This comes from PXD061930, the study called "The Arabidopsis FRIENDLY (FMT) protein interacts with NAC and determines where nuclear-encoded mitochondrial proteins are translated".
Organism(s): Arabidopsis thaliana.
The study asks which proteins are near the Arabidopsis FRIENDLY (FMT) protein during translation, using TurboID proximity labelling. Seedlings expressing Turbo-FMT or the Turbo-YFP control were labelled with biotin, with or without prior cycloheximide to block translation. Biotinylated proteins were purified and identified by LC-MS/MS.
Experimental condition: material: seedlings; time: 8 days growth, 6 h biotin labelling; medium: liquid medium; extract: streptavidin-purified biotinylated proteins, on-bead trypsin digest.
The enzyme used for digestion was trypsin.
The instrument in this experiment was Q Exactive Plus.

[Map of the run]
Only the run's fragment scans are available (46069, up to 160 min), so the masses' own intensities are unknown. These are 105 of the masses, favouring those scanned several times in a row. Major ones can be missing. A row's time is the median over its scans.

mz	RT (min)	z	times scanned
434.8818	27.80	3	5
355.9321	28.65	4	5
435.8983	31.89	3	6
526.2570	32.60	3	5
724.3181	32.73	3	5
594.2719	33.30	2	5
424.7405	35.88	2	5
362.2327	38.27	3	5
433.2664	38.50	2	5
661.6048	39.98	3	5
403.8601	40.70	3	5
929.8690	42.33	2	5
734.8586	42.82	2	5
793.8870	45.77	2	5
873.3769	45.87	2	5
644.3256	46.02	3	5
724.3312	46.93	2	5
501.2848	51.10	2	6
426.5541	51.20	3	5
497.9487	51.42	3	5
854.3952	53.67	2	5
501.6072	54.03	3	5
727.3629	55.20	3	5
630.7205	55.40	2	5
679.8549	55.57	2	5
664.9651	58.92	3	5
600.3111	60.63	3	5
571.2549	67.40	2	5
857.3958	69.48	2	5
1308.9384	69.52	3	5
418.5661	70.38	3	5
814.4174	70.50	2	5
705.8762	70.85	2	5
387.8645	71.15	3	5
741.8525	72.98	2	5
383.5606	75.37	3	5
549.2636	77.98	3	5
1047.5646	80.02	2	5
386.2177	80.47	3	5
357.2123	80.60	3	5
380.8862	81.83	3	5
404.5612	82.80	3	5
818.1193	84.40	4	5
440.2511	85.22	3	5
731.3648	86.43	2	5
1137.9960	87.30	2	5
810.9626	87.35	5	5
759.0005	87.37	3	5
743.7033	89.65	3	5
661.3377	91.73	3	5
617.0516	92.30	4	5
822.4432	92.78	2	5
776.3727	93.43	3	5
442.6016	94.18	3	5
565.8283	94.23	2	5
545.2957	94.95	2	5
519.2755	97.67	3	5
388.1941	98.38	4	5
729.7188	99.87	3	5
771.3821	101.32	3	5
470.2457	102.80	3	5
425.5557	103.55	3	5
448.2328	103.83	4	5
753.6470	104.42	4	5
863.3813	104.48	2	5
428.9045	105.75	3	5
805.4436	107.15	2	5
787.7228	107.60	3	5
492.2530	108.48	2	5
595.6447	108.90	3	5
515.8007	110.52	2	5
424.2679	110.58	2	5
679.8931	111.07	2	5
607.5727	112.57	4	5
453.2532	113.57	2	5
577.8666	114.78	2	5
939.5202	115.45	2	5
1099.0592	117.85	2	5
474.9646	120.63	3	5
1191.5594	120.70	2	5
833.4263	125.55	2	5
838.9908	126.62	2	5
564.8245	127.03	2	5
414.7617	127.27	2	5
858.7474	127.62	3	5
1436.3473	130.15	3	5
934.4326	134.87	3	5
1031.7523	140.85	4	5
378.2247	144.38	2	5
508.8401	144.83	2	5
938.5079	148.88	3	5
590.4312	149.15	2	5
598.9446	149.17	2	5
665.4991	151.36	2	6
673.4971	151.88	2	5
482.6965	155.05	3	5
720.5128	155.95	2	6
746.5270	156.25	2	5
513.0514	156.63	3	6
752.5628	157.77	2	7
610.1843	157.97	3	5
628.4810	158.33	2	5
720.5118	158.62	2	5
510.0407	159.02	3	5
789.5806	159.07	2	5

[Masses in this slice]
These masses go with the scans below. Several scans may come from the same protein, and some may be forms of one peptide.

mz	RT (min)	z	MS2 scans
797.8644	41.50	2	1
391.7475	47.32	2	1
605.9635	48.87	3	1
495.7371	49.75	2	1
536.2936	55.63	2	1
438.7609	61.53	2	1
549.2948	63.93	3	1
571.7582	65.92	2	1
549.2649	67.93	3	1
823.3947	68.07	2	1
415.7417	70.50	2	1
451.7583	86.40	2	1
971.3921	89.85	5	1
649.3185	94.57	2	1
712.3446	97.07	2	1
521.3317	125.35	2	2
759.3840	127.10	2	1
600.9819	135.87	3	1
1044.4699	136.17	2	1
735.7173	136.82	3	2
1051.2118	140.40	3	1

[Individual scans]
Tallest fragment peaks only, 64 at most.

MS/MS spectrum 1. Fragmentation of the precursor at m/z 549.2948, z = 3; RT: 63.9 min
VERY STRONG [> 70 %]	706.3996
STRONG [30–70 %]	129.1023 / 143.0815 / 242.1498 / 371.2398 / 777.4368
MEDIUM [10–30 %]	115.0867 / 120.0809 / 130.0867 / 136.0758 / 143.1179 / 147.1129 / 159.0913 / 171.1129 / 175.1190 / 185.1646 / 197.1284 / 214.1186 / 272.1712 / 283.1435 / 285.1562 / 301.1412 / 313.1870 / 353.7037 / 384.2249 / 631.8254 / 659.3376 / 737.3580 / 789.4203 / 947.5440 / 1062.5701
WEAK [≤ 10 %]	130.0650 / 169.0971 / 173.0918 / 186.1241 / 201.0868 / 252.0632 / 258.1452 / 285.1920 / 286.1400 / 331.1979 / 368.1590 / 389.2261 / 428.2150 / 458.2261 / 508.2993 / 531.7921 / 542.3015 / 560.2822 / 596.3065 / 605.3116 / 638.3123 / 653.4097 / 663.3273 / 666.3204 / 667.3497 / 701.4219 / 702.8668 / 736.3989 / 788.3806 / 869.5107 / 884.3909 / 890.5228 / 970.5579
Explained peaks: 175.1190 (y1), 371.2398 (y3), 186.1241 (y3^2+), 508.2993 (y4), 706.3996 (y6), 353.7037 (y6^2+), 777.4368 (y7), 389.2261 (y7^2+), 890.5228 (y8), 947.5440 (y9), 1062.5701 (y10), 531.7921 (y10^2+), 596.3065 (y11^2+), 631.8254 (y12^2+), 667.3497 (y13^2+), 702.8668 (y14^2+), 143.0815 (b2), 242.1498 (b3), 313.1870 (b4), 384.2249 (b5), 115.0867 (a2), 285.1920 (a4), 143.1179 (AV-CO internal), 169.0971 (AP internal), 171.1129 (AV internal), 173.0918 (AE-CO internal), 197.1284 (PV internal), 201.0868 (AE internal), 214.1186 (AAA internal), 286.1400 (N(deam)GL internal)
Assignment: AAVAAAEN(deam)GLAPTHPVR
Probability correct: 99%

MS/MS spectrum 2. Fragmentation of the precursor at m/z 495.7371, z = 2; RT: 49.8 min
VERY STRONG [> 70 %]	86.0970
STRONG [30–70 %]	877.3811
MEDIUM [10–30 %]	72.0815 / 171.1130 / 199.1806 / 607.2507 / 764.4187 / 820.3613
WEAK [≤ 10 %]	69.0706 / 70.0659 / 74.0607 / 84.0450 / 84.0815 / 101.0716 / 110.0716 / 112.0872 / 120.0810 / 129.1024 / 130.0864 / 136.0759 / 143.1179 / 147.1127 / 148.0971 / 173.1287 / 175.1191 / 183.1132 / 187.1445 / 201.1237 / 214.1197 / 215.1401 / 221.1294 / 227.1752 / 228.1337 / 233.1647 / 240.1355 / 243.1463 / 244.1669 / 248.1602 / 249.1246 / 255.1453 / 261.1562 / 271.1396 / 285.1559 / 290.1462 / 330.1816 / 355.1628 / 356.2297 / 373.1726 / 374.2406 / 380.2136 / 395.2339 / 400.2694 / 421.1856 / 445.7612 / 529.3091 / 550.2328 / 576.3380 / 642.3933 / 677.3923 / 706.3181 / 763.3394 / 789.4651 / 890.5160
Explained peaks: 175.1191 (y1), 290.1462 (y2), 421.1856 (y3), 550.2328 (y4), 607.2507 (y5), 706.3181 (y6), 763.3394 (y7), 820.3613 (y8), 877.3811 (y9), 171.1130 (b2), 228.1337 (b3), 285.1559 (b4), 373.1726 (y7-H2O^2+), 143.1179 (a2), 214.1197 (GGV internal), 271.1396 (GGGV internal), 72.0815 (Imm-V), 84.0450 (Imm-E-H2O), 86.0970 (Imm-L/I), 112.0872 (Imm-R-NH3)
Assignment: IGGGVGEMDR
Probability correct: 99%

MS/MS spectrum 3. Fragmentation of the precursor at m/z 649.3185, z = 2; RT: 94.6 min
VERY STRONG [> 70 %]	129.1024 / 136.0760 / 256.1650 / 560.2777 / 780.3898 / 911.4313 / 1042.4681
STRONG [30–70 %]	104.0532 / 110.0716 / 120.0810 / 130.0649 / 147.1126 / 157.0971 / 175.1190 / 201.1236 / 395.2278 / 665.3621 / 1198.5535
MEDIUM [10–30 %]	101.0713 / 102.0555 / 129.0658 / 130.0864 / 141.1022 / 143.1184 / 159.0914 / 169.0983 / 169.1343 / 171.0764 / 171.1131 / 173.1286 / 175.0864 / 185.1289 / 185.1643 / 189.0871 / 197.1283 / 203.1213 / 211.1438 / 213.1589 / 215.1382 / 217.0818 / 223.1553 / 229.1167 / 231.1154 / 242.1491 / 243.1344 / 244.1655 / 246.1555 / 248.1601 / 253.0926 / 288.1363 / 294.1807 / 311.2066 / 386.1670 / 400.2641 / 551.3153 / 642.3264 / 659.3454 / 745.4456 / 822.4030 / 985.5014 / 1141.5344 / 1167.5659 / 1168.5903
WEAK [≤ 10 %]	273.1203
Explained peaks: 147.1126 (y1), 248.1601 (y2), 395.2278 (y3), 551.3153 (y5), 665.3621 (y6), 780.3898 (y7), 911.4313 (y8), 1042.4681 (y9), 1141.5344 (y10), 1198.5535 (y11), 157.0971 (b2), 256.1650 (b3), 130.0864 (y1-NH3), 129.1024 (a2), 203.1213 (VM-CO internal), 231.1154 (VM internal), 288.1363 (GVM internal), 386.1670 (DNGV internal), 104.0532 (Imm-M), 120.0810 (Imm-F)
Assignment: VGVMMDNGVFTK
Probability correct: 99%

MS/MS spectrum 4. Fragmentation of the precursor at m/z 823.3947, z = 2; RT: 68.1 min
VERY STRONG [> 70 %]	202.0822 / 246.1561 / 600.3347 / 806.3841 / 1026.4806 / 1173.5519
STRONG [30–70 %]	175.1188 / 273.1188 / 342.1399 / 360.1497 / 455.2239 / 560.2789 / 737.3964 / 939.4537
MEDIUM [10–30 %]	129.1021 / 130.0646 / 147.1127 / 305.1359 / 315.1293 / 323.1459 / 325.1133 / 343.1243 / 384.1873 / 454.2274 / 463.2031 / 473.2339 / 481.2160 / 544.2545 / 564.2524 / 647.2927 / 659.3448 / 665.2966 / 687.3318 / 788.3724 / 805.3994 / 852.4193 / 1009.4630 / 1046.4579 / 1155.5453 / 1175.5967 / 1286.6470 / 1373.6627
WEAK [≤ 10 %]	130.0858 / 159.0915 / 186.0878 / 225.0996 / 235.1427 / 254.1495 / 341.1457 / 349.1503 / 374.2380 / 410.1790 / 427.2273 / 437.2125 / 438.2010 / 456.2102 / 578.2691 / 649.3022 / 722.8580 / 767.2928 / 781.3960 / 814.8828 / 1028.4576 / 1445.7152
Explained peaks: 147.1127 (y1), 374.2380 (y3), 600.3347 (y5), 737.3964 (y6), 852.4193 (y7), 939.4537 (y8), 1026.4806 (y9), 1173.5519 (y10), 1286.6470 (y11), 1373.6627 (y12), 687.3318 (y12^2+), 722.8580 (y13^2+), 202.0822 (b2), 273.1188 (b3), 360.1497 (b4), 473.2339 (b5), 1046.4579 (b10), 129.1021 (y1-H2O), 130.0858 (y1-NH3), 1009.4630 (y9-NH3), 1155.5453 (y10-H2O), 578.2691 (y10-H2O^2+), 342.1399 (b4-H2O), 343.1243 (b4-NH3), 455.2239 (b5-H2O), 456.2102 (b5-NH3), 1028.4576 (b10-H2O), 814.8828 (parent-NH3^2+), 186.0878 (NA internal), 341.1457 (PEN internal), 454.2274 (PENI internal)
Assignment: SNASLFSSDHPENIK
Probability correct: 99%

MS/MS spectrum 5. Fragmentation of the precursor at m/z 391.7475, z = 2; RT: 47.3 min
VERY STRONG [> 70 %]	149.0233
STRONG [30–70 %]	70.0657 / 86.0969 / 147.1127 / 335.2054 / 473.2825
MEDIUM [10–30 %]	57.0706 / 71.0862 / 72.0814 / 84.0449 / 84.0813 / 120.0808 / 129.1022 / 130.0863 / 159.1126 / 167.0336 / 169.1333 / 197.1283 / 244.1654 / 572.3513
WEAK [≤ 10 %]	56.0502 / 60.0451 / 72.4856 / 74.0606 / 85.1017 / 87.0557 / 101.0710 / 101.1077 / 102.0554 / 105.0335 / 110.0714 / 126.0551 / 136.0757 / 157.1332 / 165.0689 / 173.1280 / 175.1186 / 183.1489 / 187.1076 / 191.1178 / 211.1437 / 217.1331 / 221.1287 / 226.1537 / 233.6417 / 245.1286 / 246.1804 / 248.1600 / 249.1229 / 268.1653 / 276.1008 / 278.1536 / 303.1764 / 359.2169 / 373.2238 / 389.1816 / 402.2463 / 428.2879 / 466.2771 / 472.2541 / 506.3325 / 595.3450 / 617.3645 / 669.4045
Explained peaks: 175.1186 (y1), 303.1764 (y2), 402.2463 (y3), 473.2825 (y4), 572.3513 (y5), 669.4045 (y6), 335.2054 (y6^2+), 211.1437 (b2), 183.1489 (a2), 268.1653 (PVA internal), 70.0657 (Imm-P), 72.0814 (Imm-V), 84.0449 (Imm-Q-NH3), 86.0969 (Imm-L/I), 101.0710 (Imm-Q)
Assignment: LPVAVQR
Probability correct: 99%

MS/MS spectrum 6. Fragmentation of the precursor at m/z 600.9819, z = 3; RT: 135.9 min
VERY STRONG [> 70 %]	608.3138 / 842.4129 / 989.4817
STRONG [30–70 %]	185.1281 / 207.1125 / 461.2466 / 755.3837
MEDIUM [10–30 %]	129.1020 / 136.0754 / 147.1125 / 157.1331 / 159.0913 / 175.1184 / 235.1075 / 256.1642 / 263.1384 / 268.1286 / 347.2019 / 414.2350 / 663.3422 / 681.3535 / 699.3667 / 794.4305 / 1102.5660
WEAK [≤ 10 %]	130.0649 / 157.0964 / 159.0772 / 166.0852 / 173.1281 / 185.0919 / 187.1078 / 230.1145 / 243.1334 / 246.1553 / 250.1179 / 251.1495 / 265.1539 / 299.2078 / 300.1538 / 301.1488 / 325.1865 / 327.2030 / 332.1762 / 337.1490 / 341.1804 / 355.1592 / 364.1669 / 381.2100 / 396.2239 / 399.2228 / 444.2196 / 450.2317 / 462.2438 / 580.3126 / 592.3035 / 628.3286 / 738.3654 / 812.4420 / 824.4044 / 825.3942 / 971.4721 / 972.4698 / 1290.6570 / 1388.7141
Explained peaks: 175.1184 (y1), 246.1553 (y2), 347.2019 (y3), 461.2466 (y4), 608.3138 (y5), 755.3837 (y6), 842.4129 (y7), 989.4817 (y8), 1102.5660 (y9), 1290.6570 (y11), 185.1281 (b2), 256.1642 (b3), 327.2030 (b4), 414.2350 (b5), 699.3667 (b8), 812.4420 (b9), 444.2196 (y4-NH3), 824.4044 (y7-H2O), 825.3942 (y7-NH3), 971.4721 (y8-H2O), 396.2239 (b5-H2O), 580.3126 (b7-H2O), 681.3535 (b8-H2O), 794.4305 (b9-H2O), 157.1331 (a2), 299.2078 (a4), 157.0964 (SP-CO internal), 159.0772 (AS internal), 185.0919 (SP internal), 207.1125 (FS-CO internal), 230.1145 (AAS internal), 235.1075 (FS internal), 301.1488 (AAAS internal), 399.2228 (PSTI internal), 972.4698 (y8-H2O iso1)
Assignment: LAAASPSTIFSFFNTAR
Probability correct: 99%

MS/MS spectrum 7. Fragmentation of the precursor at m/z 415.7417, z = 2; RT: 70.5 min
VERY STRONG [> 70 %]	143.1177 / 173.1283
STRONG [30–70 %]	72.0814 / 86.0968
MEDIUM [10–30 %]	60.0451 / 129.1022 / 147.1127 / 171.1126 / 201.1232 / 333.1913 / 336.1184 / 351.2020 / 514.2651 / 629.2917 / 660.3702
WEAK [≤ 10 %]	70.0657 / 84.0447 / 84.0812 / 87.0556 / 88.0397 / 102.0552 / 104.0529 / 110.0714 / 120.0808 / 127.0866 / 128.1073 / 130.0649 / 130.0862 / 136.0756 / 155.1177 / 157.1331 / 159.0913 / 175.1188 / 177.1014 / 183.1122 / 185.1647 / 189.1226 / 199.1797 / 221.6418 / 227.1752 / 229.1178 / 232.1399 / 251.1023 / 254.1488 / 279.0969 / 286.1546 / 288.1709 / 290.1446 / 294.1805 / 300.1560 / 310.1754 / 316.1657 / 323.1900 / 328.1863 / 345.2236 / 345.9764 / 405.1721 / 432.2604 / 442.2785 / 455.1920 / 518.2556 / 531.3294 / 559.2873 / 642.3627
Explained peaks: 147.1127 (y1), 333.1913 (y2), 432.2604 (y3), 531.3294 (y4), 660.3702 (y5), 171.1126 (b2), 300.1560 (b3), 129.1022 (y1-H2O), 130.0862 (y1-NH3), 316.1657 (y2-NH3), 642.3627 (y5-H2O), 143.1177 (a2), 310.1754 (VEV-H2O internal), 328.1863 (VEV internal), 514.2651 (EVVW internal), 72.0814 (Imm-V), 84.0447 (Imm-E-H2O), 84.0812 (Imm-K-NH3), 102.0552 (Imm-E), 159.0913 (Imm-W)
Assignment: AVEVVWK
Probability correct: 99%

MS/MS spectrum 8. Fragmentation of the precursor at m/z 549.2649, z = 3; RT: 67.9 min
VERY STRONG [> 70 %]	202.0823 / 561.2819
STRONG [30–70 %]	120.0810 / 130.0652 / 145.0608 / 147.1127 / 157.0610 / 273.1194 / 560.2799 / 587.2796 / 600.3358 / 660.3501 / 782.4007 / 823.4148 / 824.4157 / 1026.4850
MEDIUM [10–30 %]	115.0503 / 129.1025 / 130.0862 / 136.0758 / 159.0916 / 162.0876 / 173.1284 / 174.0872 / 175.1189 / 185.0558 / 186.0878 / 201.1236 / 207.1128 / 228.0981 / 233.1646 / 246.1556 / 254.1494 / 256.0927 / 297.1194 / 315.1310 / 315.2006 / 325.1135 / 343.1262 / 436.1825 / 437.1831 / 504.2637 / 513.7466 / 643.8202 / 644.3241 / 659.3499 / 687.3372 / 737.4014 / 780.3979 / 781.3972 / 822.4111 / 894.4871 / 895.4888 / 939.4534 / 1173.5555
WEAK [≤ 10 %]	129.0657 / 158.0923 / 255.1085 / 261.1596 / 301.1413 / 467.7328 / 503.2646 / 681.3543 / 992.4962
Same neutral mass as scan 4, in a different charge state and at about the same time. The peaks in common include that scan's b3, y1, y5, y6, y8, y9, y10 and y12^2+.
Explained peaks: 147.1127 (y1), 600.3358 (y5), 737.4014 (y6), 939.4534 (y8), 1026.4850 (y9), 513.7466 (y9^2+), 1173.5555 (y10), 587.2796 (y10^2+), 643.8202 (y11^2+), 687.3372 (y12^2+), 202.0823 (b2), 273.1194 (b3), 129.1025 (y1-H2O), 130.0862 (y1-NH3), 185.0558 (b2-NH3), 255.1085 (b3-H2O), 256.0927 (b3-NH3), 343.1262 (b4-NH3), 174.0872 (a2), 120.0810 (Imm-F), 644.3241 (y11^2+ iso1)
Assignment: SNASLFSSDHPENIK
Probability correct: 99%

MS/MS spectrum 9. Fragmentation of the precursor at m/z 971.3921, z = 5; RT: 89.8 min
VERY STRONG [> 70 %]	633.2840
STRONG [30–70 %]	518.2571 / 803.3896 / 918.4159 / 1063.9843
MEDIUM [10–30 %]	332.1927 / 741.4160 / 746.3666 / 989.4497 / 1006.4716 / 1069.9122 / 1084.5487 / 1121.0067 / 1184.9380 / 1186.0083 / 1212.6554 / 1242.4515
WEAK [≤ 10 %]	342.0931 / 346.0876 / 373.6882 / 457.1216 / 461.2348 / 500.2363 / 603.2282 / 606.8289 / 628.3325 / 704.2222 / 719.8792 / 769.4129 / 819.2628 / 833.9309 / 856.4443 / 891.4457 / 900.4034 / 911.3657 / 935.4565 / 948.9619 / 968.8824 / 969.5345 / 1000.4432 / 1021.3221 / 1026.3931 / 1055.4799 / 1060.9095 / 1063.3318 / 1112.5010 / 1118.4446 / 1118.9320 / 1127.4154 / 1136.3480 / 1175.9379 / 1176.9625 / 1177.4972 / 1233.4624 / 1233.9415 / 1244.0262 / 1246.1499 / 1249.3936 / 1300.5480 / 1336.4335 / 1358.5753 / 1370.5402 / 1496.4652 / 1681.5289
Explained peaks: none
Assignment: not identified

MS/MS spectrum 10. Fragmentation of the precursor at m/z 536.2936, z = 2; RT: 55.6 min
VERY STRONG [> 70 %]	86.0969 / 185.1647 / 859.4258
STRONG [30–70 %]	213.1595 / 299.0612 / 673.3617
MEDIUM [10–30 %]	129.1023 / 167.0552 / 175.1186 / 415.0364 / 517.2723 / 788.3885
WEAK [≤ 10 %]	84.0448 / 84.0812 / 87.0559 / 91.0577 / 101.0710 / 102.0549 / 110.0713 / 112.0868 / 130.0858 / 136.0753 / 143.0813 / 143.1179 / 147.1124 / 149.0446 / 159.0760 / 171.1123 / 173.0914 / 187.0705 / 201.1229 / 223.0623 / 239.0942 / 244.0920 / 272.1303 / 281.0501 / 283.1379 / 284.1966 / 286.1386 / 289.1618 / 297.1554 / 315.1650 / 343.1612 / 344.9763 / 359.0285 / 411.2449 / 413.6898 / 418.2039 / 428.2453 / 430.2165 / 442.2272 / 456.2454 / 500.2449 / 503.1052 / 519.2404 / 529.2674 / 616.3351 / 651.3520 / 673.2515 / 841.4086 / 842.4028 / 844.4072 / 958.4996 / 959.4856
Explained peaks: 175.1186 (y1), 289.1618 (y2), 418.2039 (y3), 517.2723 (y4), 616.3351 (y5), 673.3617 (y6), 788.3885 (y7), 859.4258 (y8), 430.2165 (y8^2+), 958.4996 (y9), 213.1595 (b2), 284.1966 (b3), 456.2454 (b5), 500.2449 (y4-NH3), 841.4086 (y8-H2O), 842.4028 (y8-NH3), 185.1647 (a2), 143.1179 (VA-CO internal), 159.0760 (AD-CO internal), 171.1123 (VA internal), 187.0705 (AD internal), 244.0920 (EN internal), 286.1386 (VAD internal), 343.1612 (VEN internal), 442.2272 (VVEN internal), 84.0448 (Imm-E-H2O), 86.0969 (Imm-L/I), 87.0559 (Imm-N), 102.0549 (Imm-E), 112.0868 (Imm-R-NH3)
Assignment: LVADGVVENR
Probability correct: 99%

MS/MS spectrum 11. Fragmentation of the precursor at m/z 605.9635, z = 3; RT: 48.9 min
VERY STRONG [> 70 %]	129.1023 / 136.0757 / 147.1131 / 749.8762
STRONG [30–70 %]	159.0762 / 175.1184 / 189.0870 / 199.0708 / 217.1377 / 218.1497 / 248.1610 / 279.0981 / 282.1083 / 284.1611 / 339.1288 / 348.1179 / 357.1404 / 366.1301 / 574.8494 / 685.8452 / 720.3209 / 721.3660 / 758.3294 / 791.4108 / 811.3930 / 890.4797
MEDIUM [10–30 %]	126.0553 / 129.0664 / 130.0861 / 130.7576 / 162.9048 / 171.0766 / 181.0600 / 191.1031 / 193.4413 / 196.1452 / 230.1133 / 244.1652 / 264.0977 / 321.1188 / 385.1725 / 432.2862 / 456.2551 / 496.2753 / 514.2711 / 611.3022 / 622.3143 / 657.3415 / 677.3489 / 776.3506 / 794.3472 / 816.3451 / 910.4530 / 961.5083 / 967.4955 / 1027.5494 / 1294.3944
Explained peaks: 147.1131 (y1), 218.1497 (y2), 432.2862 (y4), 791.4108 (y7), 890.4797 (y8), 1027.5494 (y9), 514.2711 (y9^2+), 657.3415 (y12^2+), 685.8452 (y13^2+), 721.3660 (y14^2+), 749.8762 (y15^2+), 129.1023 (y1-H2O), 130.0861 (y1-NH3), 677.3489 (y13-NH3^2+), 199.0708 (b2-H2O), 357.1404 (b4-H2O), 189.0870 (a2), 230.1133 (TGA internal)
Assignment: ESTGAGANTHVETETLAK
Probability correct: 99%

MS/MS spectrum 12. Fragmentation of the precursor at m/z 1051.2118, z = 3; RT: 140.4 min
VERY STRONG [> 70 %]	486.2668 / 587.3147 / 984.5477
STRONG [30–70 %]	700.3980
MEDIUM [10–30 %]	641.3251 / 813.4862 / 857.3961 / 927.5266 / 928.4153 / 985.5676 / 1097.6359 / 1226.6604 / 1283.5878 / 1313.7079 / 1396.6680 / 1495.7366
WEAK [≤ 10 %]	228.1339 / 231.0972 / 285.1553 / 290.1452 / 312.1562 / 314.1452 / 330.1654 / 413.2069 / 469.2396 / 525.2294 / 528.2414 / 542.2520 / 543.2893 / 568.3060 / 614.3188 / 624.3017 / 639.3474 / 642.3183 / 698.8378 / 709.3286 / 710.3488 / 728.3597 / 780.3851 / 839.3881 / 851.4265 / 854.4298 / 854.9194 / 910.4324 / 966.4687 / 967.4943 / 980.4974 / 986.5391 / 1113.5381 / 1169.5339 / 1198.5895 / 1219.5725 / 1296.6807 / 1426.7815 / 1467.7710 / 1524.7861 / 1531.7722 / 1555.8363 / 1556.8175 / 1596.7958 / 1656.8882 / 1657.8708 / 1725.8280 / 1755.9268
Explained peaks: 290.1452 (y2), 486.2668 (y4), 587.3147 (y5), 700.3980 (y6), 813.4862 (y7), 927.5266 (y8), 984.5477 (y9), 1097.6359 (y10), 1226.6604 (y11), 1313.7079 (y12), 1426.7815 (y13), 1555.8363 (y14), 1656.8882 (y15), 1755.9268 (y16), 228.1339 (b2), 285.1553 (b3), 528.2414 (b5), 641.3251 (b6), 728.3597 (b7), 857.3961 (b8), 1169.5339 (b12), 1283.5878 (b14), 1396.6680 (b15), 1495.7366 (b16), 1596.7958 (b17), 1725.8280 (b18), 469.2396 (y4-NH3), 1296.6807 (y12-NH3), 624.3017 (b6-NH3), 710.3488 (b7-H2O), 839.3881 (b8-H2O), 910.4324 (b9-H2O), 231.0972 (TE internal), 312.1562 (PVD internal), 314.1452 (QGQ internal), 330.1654 (LSE internal)
Assignment: VQGQDLSEAGPSGGIVTELSEIGNLITPVDR
Probability correct: 99%

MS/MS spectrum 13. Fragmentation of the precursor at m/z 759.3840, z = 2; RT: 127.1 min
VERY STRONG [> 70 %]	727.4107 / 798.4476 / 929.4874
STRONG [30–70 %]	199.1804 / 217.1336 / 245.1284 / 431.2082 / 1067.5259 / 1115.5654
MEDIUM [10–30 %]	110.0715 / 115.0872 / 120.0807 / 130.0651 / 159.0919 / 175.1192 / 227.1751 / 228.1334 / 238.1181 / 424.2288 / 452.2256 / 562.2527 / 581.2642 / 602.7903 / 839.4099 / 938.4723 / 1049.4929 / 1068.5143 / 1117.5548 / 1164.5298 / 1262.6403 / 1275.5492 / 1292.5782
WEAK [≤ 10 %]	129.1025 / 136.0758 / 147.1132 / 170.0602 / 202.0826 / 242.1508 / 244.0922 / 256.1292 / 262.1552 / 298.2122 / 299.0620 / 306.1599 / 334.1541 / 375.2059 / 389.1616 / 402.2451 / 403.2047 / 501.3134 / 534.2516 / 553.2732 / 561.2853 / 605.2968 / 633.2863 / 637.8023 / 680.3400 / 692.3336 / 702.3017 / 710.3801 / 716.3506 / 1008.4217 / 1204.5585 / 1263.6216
Explained peaks: 175.1192 (y1), 402.2451 (y3), 501.3134 (y4), 727.4107 (y6), 798.4476 (y7), 929.4874 (y8), 1115.5654 (y9), 1262.6403 (y10), 256.1292 (b3), 710.3801 (y6-NH3), 238.1181 (b3-H2O), 702.3017 (b6-H2O), 228.1334 (a3), 217.1336 (PF-CO internal), 245.1284 (PF internal), 306.1599 (FW-CO internal), 334.1541 (FW internal), 389.1616 (WMA internal), 431.2082 (PFW internal), 562.2527 (PFWM internal), 633.2863 (PFWMA internal), 120.0807 (Imm-F), 159.0919 (Imm-W)
Assignment: GTPFWMAPEVINR
Probability correct: 99%

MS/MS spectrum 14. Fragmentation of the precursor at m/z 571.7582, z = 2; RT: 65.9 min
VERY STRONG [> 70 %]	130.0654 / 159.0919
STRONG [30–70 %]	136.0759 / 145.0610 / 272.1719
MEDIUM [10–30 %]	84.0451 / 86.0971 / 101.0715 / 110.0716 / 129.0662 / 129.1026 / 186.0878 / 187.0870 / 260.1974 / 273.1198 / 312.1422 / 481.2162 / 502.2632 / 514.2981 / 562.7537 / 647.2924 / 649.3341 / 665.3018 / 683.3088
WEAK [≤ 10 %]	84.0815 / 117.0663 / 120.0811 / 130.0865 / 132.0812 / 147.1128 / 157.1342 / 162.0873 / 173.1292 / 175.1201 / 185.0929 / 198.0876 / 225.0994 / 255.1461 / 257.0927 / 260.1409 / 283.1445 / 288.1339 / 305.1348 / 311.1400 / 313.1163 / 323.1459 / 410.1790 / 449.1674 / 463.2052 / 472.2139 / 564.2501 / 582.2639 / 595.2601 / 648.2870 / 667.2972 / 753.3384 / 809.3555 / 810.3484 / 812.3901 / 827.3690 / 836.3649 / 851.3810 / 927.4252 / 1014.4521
Explained peaks: 175.1201 (y1), 272.1719 (y2), 502.2632 (y4), 649.3341 (y5), 812.3901 (y6), 927.4252 (y7), 1014.4521 (y8), 255.1461 (y2-NH3), 198.0876 (b2-H2O), 313.1163 (b3-H2O), 101.0715 (a1), 562.7537 (parent-H2O^2+), 84.0451 (Imm-E-H2O), 120.0811 (Imm-F), 136.0759 (Imm-Y)
Assignment: QSDYFTEPR
Probability correct: 99%

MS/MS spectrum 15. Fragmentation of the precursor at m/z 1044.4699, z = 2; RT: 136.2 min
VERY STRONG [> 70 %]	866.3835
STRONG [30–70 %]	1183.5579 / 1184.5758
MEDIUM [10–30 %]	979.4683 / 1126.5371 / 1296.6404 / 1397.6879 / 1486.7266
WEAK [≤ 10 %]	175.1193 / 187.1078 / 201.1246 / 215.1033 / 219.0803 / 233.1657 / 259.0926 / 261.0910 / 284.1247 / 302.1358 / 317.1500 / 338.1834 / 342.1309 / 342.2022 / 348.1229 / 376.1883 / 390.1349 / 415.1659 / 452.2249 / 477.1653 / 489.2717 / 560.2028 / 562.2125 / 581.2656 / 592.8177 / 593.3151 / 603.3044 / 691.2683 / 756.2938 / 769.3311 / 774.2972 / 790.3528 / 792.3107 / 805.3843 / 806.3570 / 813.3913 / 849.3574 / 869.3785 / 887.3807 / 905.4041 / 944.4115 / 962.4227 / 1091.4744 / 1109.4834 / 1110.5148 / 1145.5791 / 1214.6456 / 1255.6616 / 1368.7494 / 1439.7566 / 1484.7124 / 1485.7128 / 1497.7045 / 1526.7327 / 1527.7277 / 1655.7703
Explained peaks: 175.1193 (y1), 338.1834 (y2), 452.2249 (y3), 581.2656 (y4), 769.3311 (y6), 866.3835 (y7), 979.4683 (y8), 1126.5371 (y9), 1183.5579 (y10), 1296.6404 (y11), 1397.6879 (y12), 1526.7327 (y13), 1655.7703 (y14), 215.1033 (b2), 302.1358 (b3), 562.2125 (b5), 691.2683 (b6), 792.3107 (b7), 905.4041 (b8), 962.4227 (b9), 1109.4834 (b10), 849.3574 (y7-NH3), 284.1247 (b3-H2O), 415.1659 (b4-H2O), 774.2972 (b7-H2O), 887.3807 (b8-H2O), 944.4115 (b9-H2O), 1091.4744 (b10-H2O), 187.1078 (a2), 219.0803 (SM internal), 259.0926 (EE internal), 261.0910 (ME internal), 348.1229 (SME internal), 390.1349 (MEE internal), 477.1653 (SMEE internal), 1527.7277 (y13 iso1)
Assignment: DVSMEETLGFIPGMENYR
Probability correct: 99%

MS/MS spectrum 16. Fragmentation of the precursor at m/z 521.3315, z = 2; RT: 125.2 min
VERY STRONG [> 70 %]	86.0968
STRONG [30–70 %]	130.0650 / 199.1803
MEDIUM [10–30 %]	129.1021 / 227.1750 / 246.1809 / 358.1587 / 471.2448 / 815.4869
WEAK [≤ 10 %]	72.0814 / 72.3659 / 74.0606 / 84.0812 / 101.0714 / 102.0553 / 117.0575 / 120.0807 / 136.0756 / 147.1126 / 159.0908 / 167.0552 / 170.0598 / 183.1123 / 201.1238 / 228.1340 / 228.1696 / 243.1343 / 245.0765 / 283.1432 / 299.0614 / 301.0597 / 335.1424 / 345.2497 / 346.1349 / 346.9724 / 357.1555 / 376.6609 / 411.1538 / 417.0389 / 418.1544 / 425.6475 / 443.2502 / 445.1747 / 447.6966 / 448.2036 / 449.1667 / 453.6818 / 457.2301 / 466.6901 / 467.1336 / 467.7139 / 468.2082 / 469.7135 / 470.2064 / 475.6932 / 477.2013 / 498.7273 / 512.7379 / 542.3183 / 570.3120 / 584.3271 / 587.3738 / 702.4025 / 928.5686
Explained peaks: 246.1809 (y2), 345.2497 (y3), 587.3738 (y5), 702.4025 (y6), 815.4869 (y7), 928.5686 (y8), 227.1750 (b2), 584.3271 (b5), 228.1696 (y2-H2O), 199.1803 (a2), 243.1343 (EI internal), 245.0765 (DE internal), 358.1587 (LDE internal), 457.2301 (DEIV internal), 471.2448 (LLDE internal), 72.0814 (Imm-V), 84.0812 (Imm-K-NH3), 86.0968 (Imm-L/I), 102.0553 (Imm-E)
Assignment: ILLDEIVKV
Probability correct: 99%

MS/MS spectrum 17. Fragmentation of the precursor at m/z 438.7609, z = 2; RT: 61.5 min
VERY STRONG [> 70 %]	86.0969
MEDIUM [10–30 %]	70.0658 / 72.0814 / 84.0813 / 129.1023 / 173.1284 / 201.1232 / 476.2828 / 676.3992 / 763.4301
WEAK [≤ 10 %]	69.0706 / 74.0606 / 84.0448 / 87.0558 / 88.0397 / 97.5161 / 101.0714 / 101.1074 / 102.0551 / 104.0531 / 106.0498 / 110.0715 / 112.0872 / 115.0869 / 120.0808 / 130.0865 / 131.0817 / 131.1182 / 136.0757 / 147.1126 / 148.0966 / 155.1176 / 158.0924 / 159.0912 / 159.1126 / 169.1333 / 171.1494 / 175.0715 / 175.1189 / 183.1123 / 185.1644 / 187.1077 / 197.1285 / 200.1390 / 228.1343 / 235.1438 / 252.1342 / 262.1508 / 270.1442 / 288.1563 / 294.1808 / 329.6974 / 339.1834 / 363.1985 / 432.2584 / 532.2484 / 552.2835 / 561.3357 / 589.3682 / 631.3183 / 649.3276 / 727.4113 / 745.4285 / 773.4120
Explained peaks: 175.1189 (y1), 262.1508 (y2), 363.1985 (y3), 476.2828 (y4), 589.3682 (y5), 676.3992 (y6), 763.4301 (y7), 201.1232 (b2), 288.1563 (b3), 158.0924 (y1-NH3), 329.6974 (y6-H2O^2+), 183.1123 (b2-H2O), 270.1442 (b3-H2O), 173.1284 (a2), 175.0715 (SS internal), 74.0606 (Imm-T), 86.0969 (Imm-L/I), 112.0872 (Imm-R-NH3)
Assignment: ISSLLTSR
Probability correct: 98%

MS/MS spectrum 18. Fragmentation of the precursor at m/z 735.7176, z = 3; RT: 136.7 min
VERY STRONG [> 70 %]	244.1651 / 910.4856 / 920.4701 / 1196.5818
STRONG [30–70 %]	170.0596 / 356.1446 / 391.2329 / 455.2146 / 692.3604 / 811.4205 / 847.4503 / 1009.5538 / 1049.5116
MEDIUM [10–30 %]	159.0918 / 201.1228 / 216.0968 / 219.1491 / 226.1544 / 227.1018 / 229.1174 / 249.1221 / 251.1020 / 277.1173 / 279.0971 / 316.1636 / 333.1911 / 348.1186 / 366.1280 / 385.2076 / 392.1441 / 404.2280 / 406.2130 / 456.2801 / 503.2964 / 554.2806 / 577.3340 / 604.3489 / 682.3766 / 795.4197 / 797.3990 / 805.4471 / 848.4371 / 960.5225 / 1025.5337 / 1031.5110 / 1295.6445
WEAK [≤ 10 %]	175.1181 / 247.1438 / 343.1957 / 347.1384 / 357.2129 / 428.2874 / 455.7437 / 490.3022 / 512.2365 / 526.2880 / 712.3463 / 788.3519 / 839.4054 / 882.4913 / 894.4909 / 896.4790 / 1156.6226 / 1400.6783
Explained peaks: 244.1651 (y2), 391.2329 (y3), 490.3022 (y4), 577.3340 (y5), 692.3604 (y6), 805.4471 (y7), 920.4701 (y8), 1049.5116 (y9), 1196.5818 (y10), 1295.6445 (y11), 343.1957 (b3), 456.2801 (b4), 682.3766 (b6), 811.4205 (b7), 406.2130 (b7^2+), 910.4856 (b8), 455.7437 (b8^2+), 1009.5538 (b9), 1156.6226 (b10), 226.1544 (y2-H2O), 1031.5110 (y9-H2O), 428.2874 (a4), 882.4913 (a8), 201.1228 (DI-CO internal), 219.1491 (VF-CO internal), 227.1018 (PE internal), 229.1174 (DI internal), 247.1438 (VF internal), 249.1221 (FE-CO internal), 277.1173 (FE internal), 356.1446 (PEE internal), 357.2129 (KDI internal), 392.1441 (FED internal), 455.2146 (DIPE internal), 554.2806 (PEEVV internal)
Assignment: VKDIPEEVVFEDLDSVFPK
Probability correct: 99%

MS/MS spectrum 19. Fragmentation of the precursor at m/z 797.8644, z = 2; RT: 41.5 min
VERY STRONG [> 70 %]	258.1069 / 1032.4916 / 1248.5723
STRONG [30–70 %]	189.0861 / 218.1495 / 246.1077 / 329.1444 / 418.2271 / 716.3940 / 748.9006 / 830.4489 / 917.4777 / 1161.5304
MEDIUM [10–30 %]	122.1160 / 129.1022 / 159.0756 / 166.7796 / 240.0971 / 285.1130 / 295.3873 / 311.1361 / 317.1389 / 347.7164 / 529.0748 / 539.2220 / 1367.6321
Explained peaks: 218.1495 (y2), 418.2271 (y4), 716.3940 (y7), 830.4489 (y8), 917.4777 (y9), 1032.4916 (y10), 1161.5304 (y11), 1248.5723 (y12), 189.0861 (b2), 129.1022 (y1-H2O), 258.1069 (b3-H2O), 329.1444 (b4-H2O), 159.0756 (SA internal), 246.1077 (SSA internal)
Assignment: TSSASEDSNANLAEAK
Probability correct: 99%

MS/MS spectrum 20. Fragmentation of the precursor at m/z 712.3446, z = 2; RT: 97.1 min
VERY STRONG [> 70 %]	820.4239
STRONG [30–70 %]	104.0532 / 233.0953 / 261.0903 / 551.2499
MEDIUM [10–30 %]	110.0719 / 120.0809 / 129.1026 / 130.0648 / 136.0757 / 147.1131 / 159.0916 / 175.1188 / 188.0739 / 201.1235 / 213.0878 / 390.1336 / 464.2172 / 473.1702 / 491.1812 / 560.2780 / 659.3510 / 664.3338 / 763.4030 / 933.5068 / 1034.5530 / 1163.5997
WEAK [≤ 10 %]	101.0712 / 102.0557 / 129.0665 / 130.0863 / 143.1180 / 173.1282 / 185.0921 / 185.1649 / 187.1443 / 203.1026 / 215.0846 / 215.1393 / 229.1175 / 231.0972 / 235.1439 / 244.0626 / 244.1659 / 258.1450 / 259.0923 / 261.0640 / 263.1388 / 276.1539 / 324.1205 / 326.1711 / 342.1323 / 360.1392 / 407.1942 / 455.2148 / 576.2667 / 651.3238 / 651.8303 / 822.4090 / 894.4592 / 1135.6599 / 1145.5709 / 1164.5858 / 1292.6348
Explained peaks: 147.1131 (y1), 276.1539 (y2), 407.1942 (y3), 464.2172 (y4), 551.2499 (y5), 664.3338 (y6), 763.4030 (y7), 820.4239 (y8), 933.5068 (y9), 1034.5530 (y10), 1163.5997 (y11), 1292.6348 (y12), 261.0903 (b2), 390.1336 (b3), 491.1812 (b4), 129.1026 (y1-H2O), 130.0863 (y1-NH3), 258.1450 (y2-H2O), 473.1702 (b4-H2O), 233.0953 (a2), 173.1282 (IS-CO internal), 187.1443 (TI-CO internal), 201.1235 (IS internal), 203.1026 (ET-CO internal), 213.0878 (ET-H2O internal), 215.1393 (TI internal), 231.0972 (ET internal), 259.0923 (EE internal), 342.1323 (EET-H2O internal), 360.1392 (EET internal), 102.0557 (Imm-E), 104.0532 (Imm-M)
Assignment: MEETIGVISGMEK
Probability correct: 99%

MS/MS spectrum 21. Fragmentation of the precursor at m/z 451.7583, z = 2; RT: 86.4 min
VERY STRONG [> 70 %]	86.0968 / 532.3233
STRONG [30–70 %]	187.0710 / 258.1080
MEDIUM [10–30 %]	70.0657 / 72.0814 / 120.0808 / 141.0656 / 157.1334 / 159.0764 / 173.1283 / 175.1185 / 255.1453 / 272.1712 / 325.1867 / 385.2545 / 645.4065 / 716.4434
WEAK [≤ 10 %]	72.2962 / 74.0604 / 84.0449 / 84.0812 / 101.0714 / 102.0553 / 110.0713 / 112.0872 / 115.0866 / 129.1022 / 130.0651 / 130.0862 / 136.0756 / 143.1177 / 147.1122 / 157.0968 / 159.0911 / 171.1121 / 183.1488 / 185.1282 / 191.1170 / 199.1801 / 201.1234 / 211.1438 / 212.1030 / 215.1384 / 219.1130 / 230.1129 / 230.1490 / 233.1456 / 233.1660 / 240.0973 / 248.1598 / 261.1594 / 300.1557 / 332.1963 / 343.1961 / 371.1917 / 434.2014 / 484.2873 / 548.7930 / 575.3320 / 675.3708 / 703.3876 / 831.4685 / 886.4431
Explained peaks: 175.1185 (y1), 272.1712 (y2), 385.2545 (y3), 532.3233 (y4), 645.4065 (y5), 716.4434 (y6), 831.4685 (y7), 187.0710 (b2), 258.1080 (b3), 371.1917 (b4), 255.1453 (y2-NH3), 240.0973 (b3-H2O), 159.0764 (a2), 230.1129 (a3), 343.1961 (a4), 157.1334 (AL-CO internal), 183.1488 (IP-CO internal), 185.1282 (AL internal), 211.1438 (IP internal), 233.1660 (LF-CO internal), 261.1594 (LF internal), 300.1557 (DAL internal), 332.1963 (ALF internal), 70.0657 (Imm-P), 86.0968 (Imm-L/I), 112.0872 (Imm-R-NH3), 120.0808 (Imm-F)
Assignment: ADALFIPR
Probability correct: 99%

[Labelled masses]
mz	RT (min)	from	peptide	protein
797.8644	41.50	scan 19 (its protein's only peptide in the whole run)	TSSASEDSNANLAEAK	non-specific serine/threonine protein kinase (A0A5S9XCI6) (rests on one peptide)
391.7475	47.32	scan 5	LPVAVQR	CID7
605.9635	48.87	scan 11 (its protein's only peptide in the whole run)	ESTGAGANTHVETETLAK	VPS26B (or a close relative) (rests on one peptide)
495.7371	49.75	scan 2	IGGGVGEMDR	MEKK1
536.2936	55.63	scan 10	LVADGVVENR	MEKK1
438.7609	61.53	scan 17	ISSLLTSR	NUP98A (or a close relative)
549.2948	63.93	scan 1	AAVAAAEN(deam)GLAPTHPVR	GRF10
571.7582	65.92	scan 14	QSDYFTEPR	NUP98A
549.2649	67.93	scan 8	SNASLFSSDHPENIK	UGT78D1
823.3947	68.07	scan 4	SNASLFSSDHPENIK	UGT78D1
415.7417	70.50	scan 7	AVEVVWK	UGT78D1
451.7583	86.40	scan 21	ADALFIPR	NUP98A
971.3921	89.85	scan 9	unlabelled	-
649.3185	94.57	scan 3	VGVMMDNGVFTK	UGT78D1
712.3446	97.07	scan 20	MEETIGVISGMEK	UGT78D2
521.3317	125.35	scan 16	ILLDEIVKV	UGT78D1
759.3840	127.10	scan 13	GTPFWMAPEVINR	MEKK1
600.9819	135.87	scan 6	LAAASPSTIFSFFNTAR	UGT78D1
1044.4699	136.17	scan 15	DVSMEETLGFIPGMENYR	UGT78D1
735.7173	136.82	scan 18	VKDIPEEVVFEDLDSVFPK	UGT78D1
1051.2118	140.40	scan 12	VQGQDLSEAGPSGGIVTELSEIGNLITPVDR	MEKK1

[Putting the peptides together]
- Scans 2, 10, 12 and 13: 4 peptides of Mitogen-activated protein kinase kinase kinase 1 (MEKK1, Q39008). These scans cover residues 73-82, 149-189 and 491-503 of its 608 residues.
- Scans 3, 4, 6, 7, 8, 15, 16 and 18: 7 peptides of Flavonol-3-O-rhamnosyltransferase (UGT78D1, Q9S9P6). These scans cover residues 35-66, 164-200, 381-399 and 445-453 of its 453 residues.
- Scans 14, 17 and 21: 3 peptides of Nuclear pore complex protein NUP98A (NUP98A, Q8RY25). These scans cover residues 714-721, 759-766 and 885-893 of its 1041 residues. 1 of the peptides could also come from a close relative.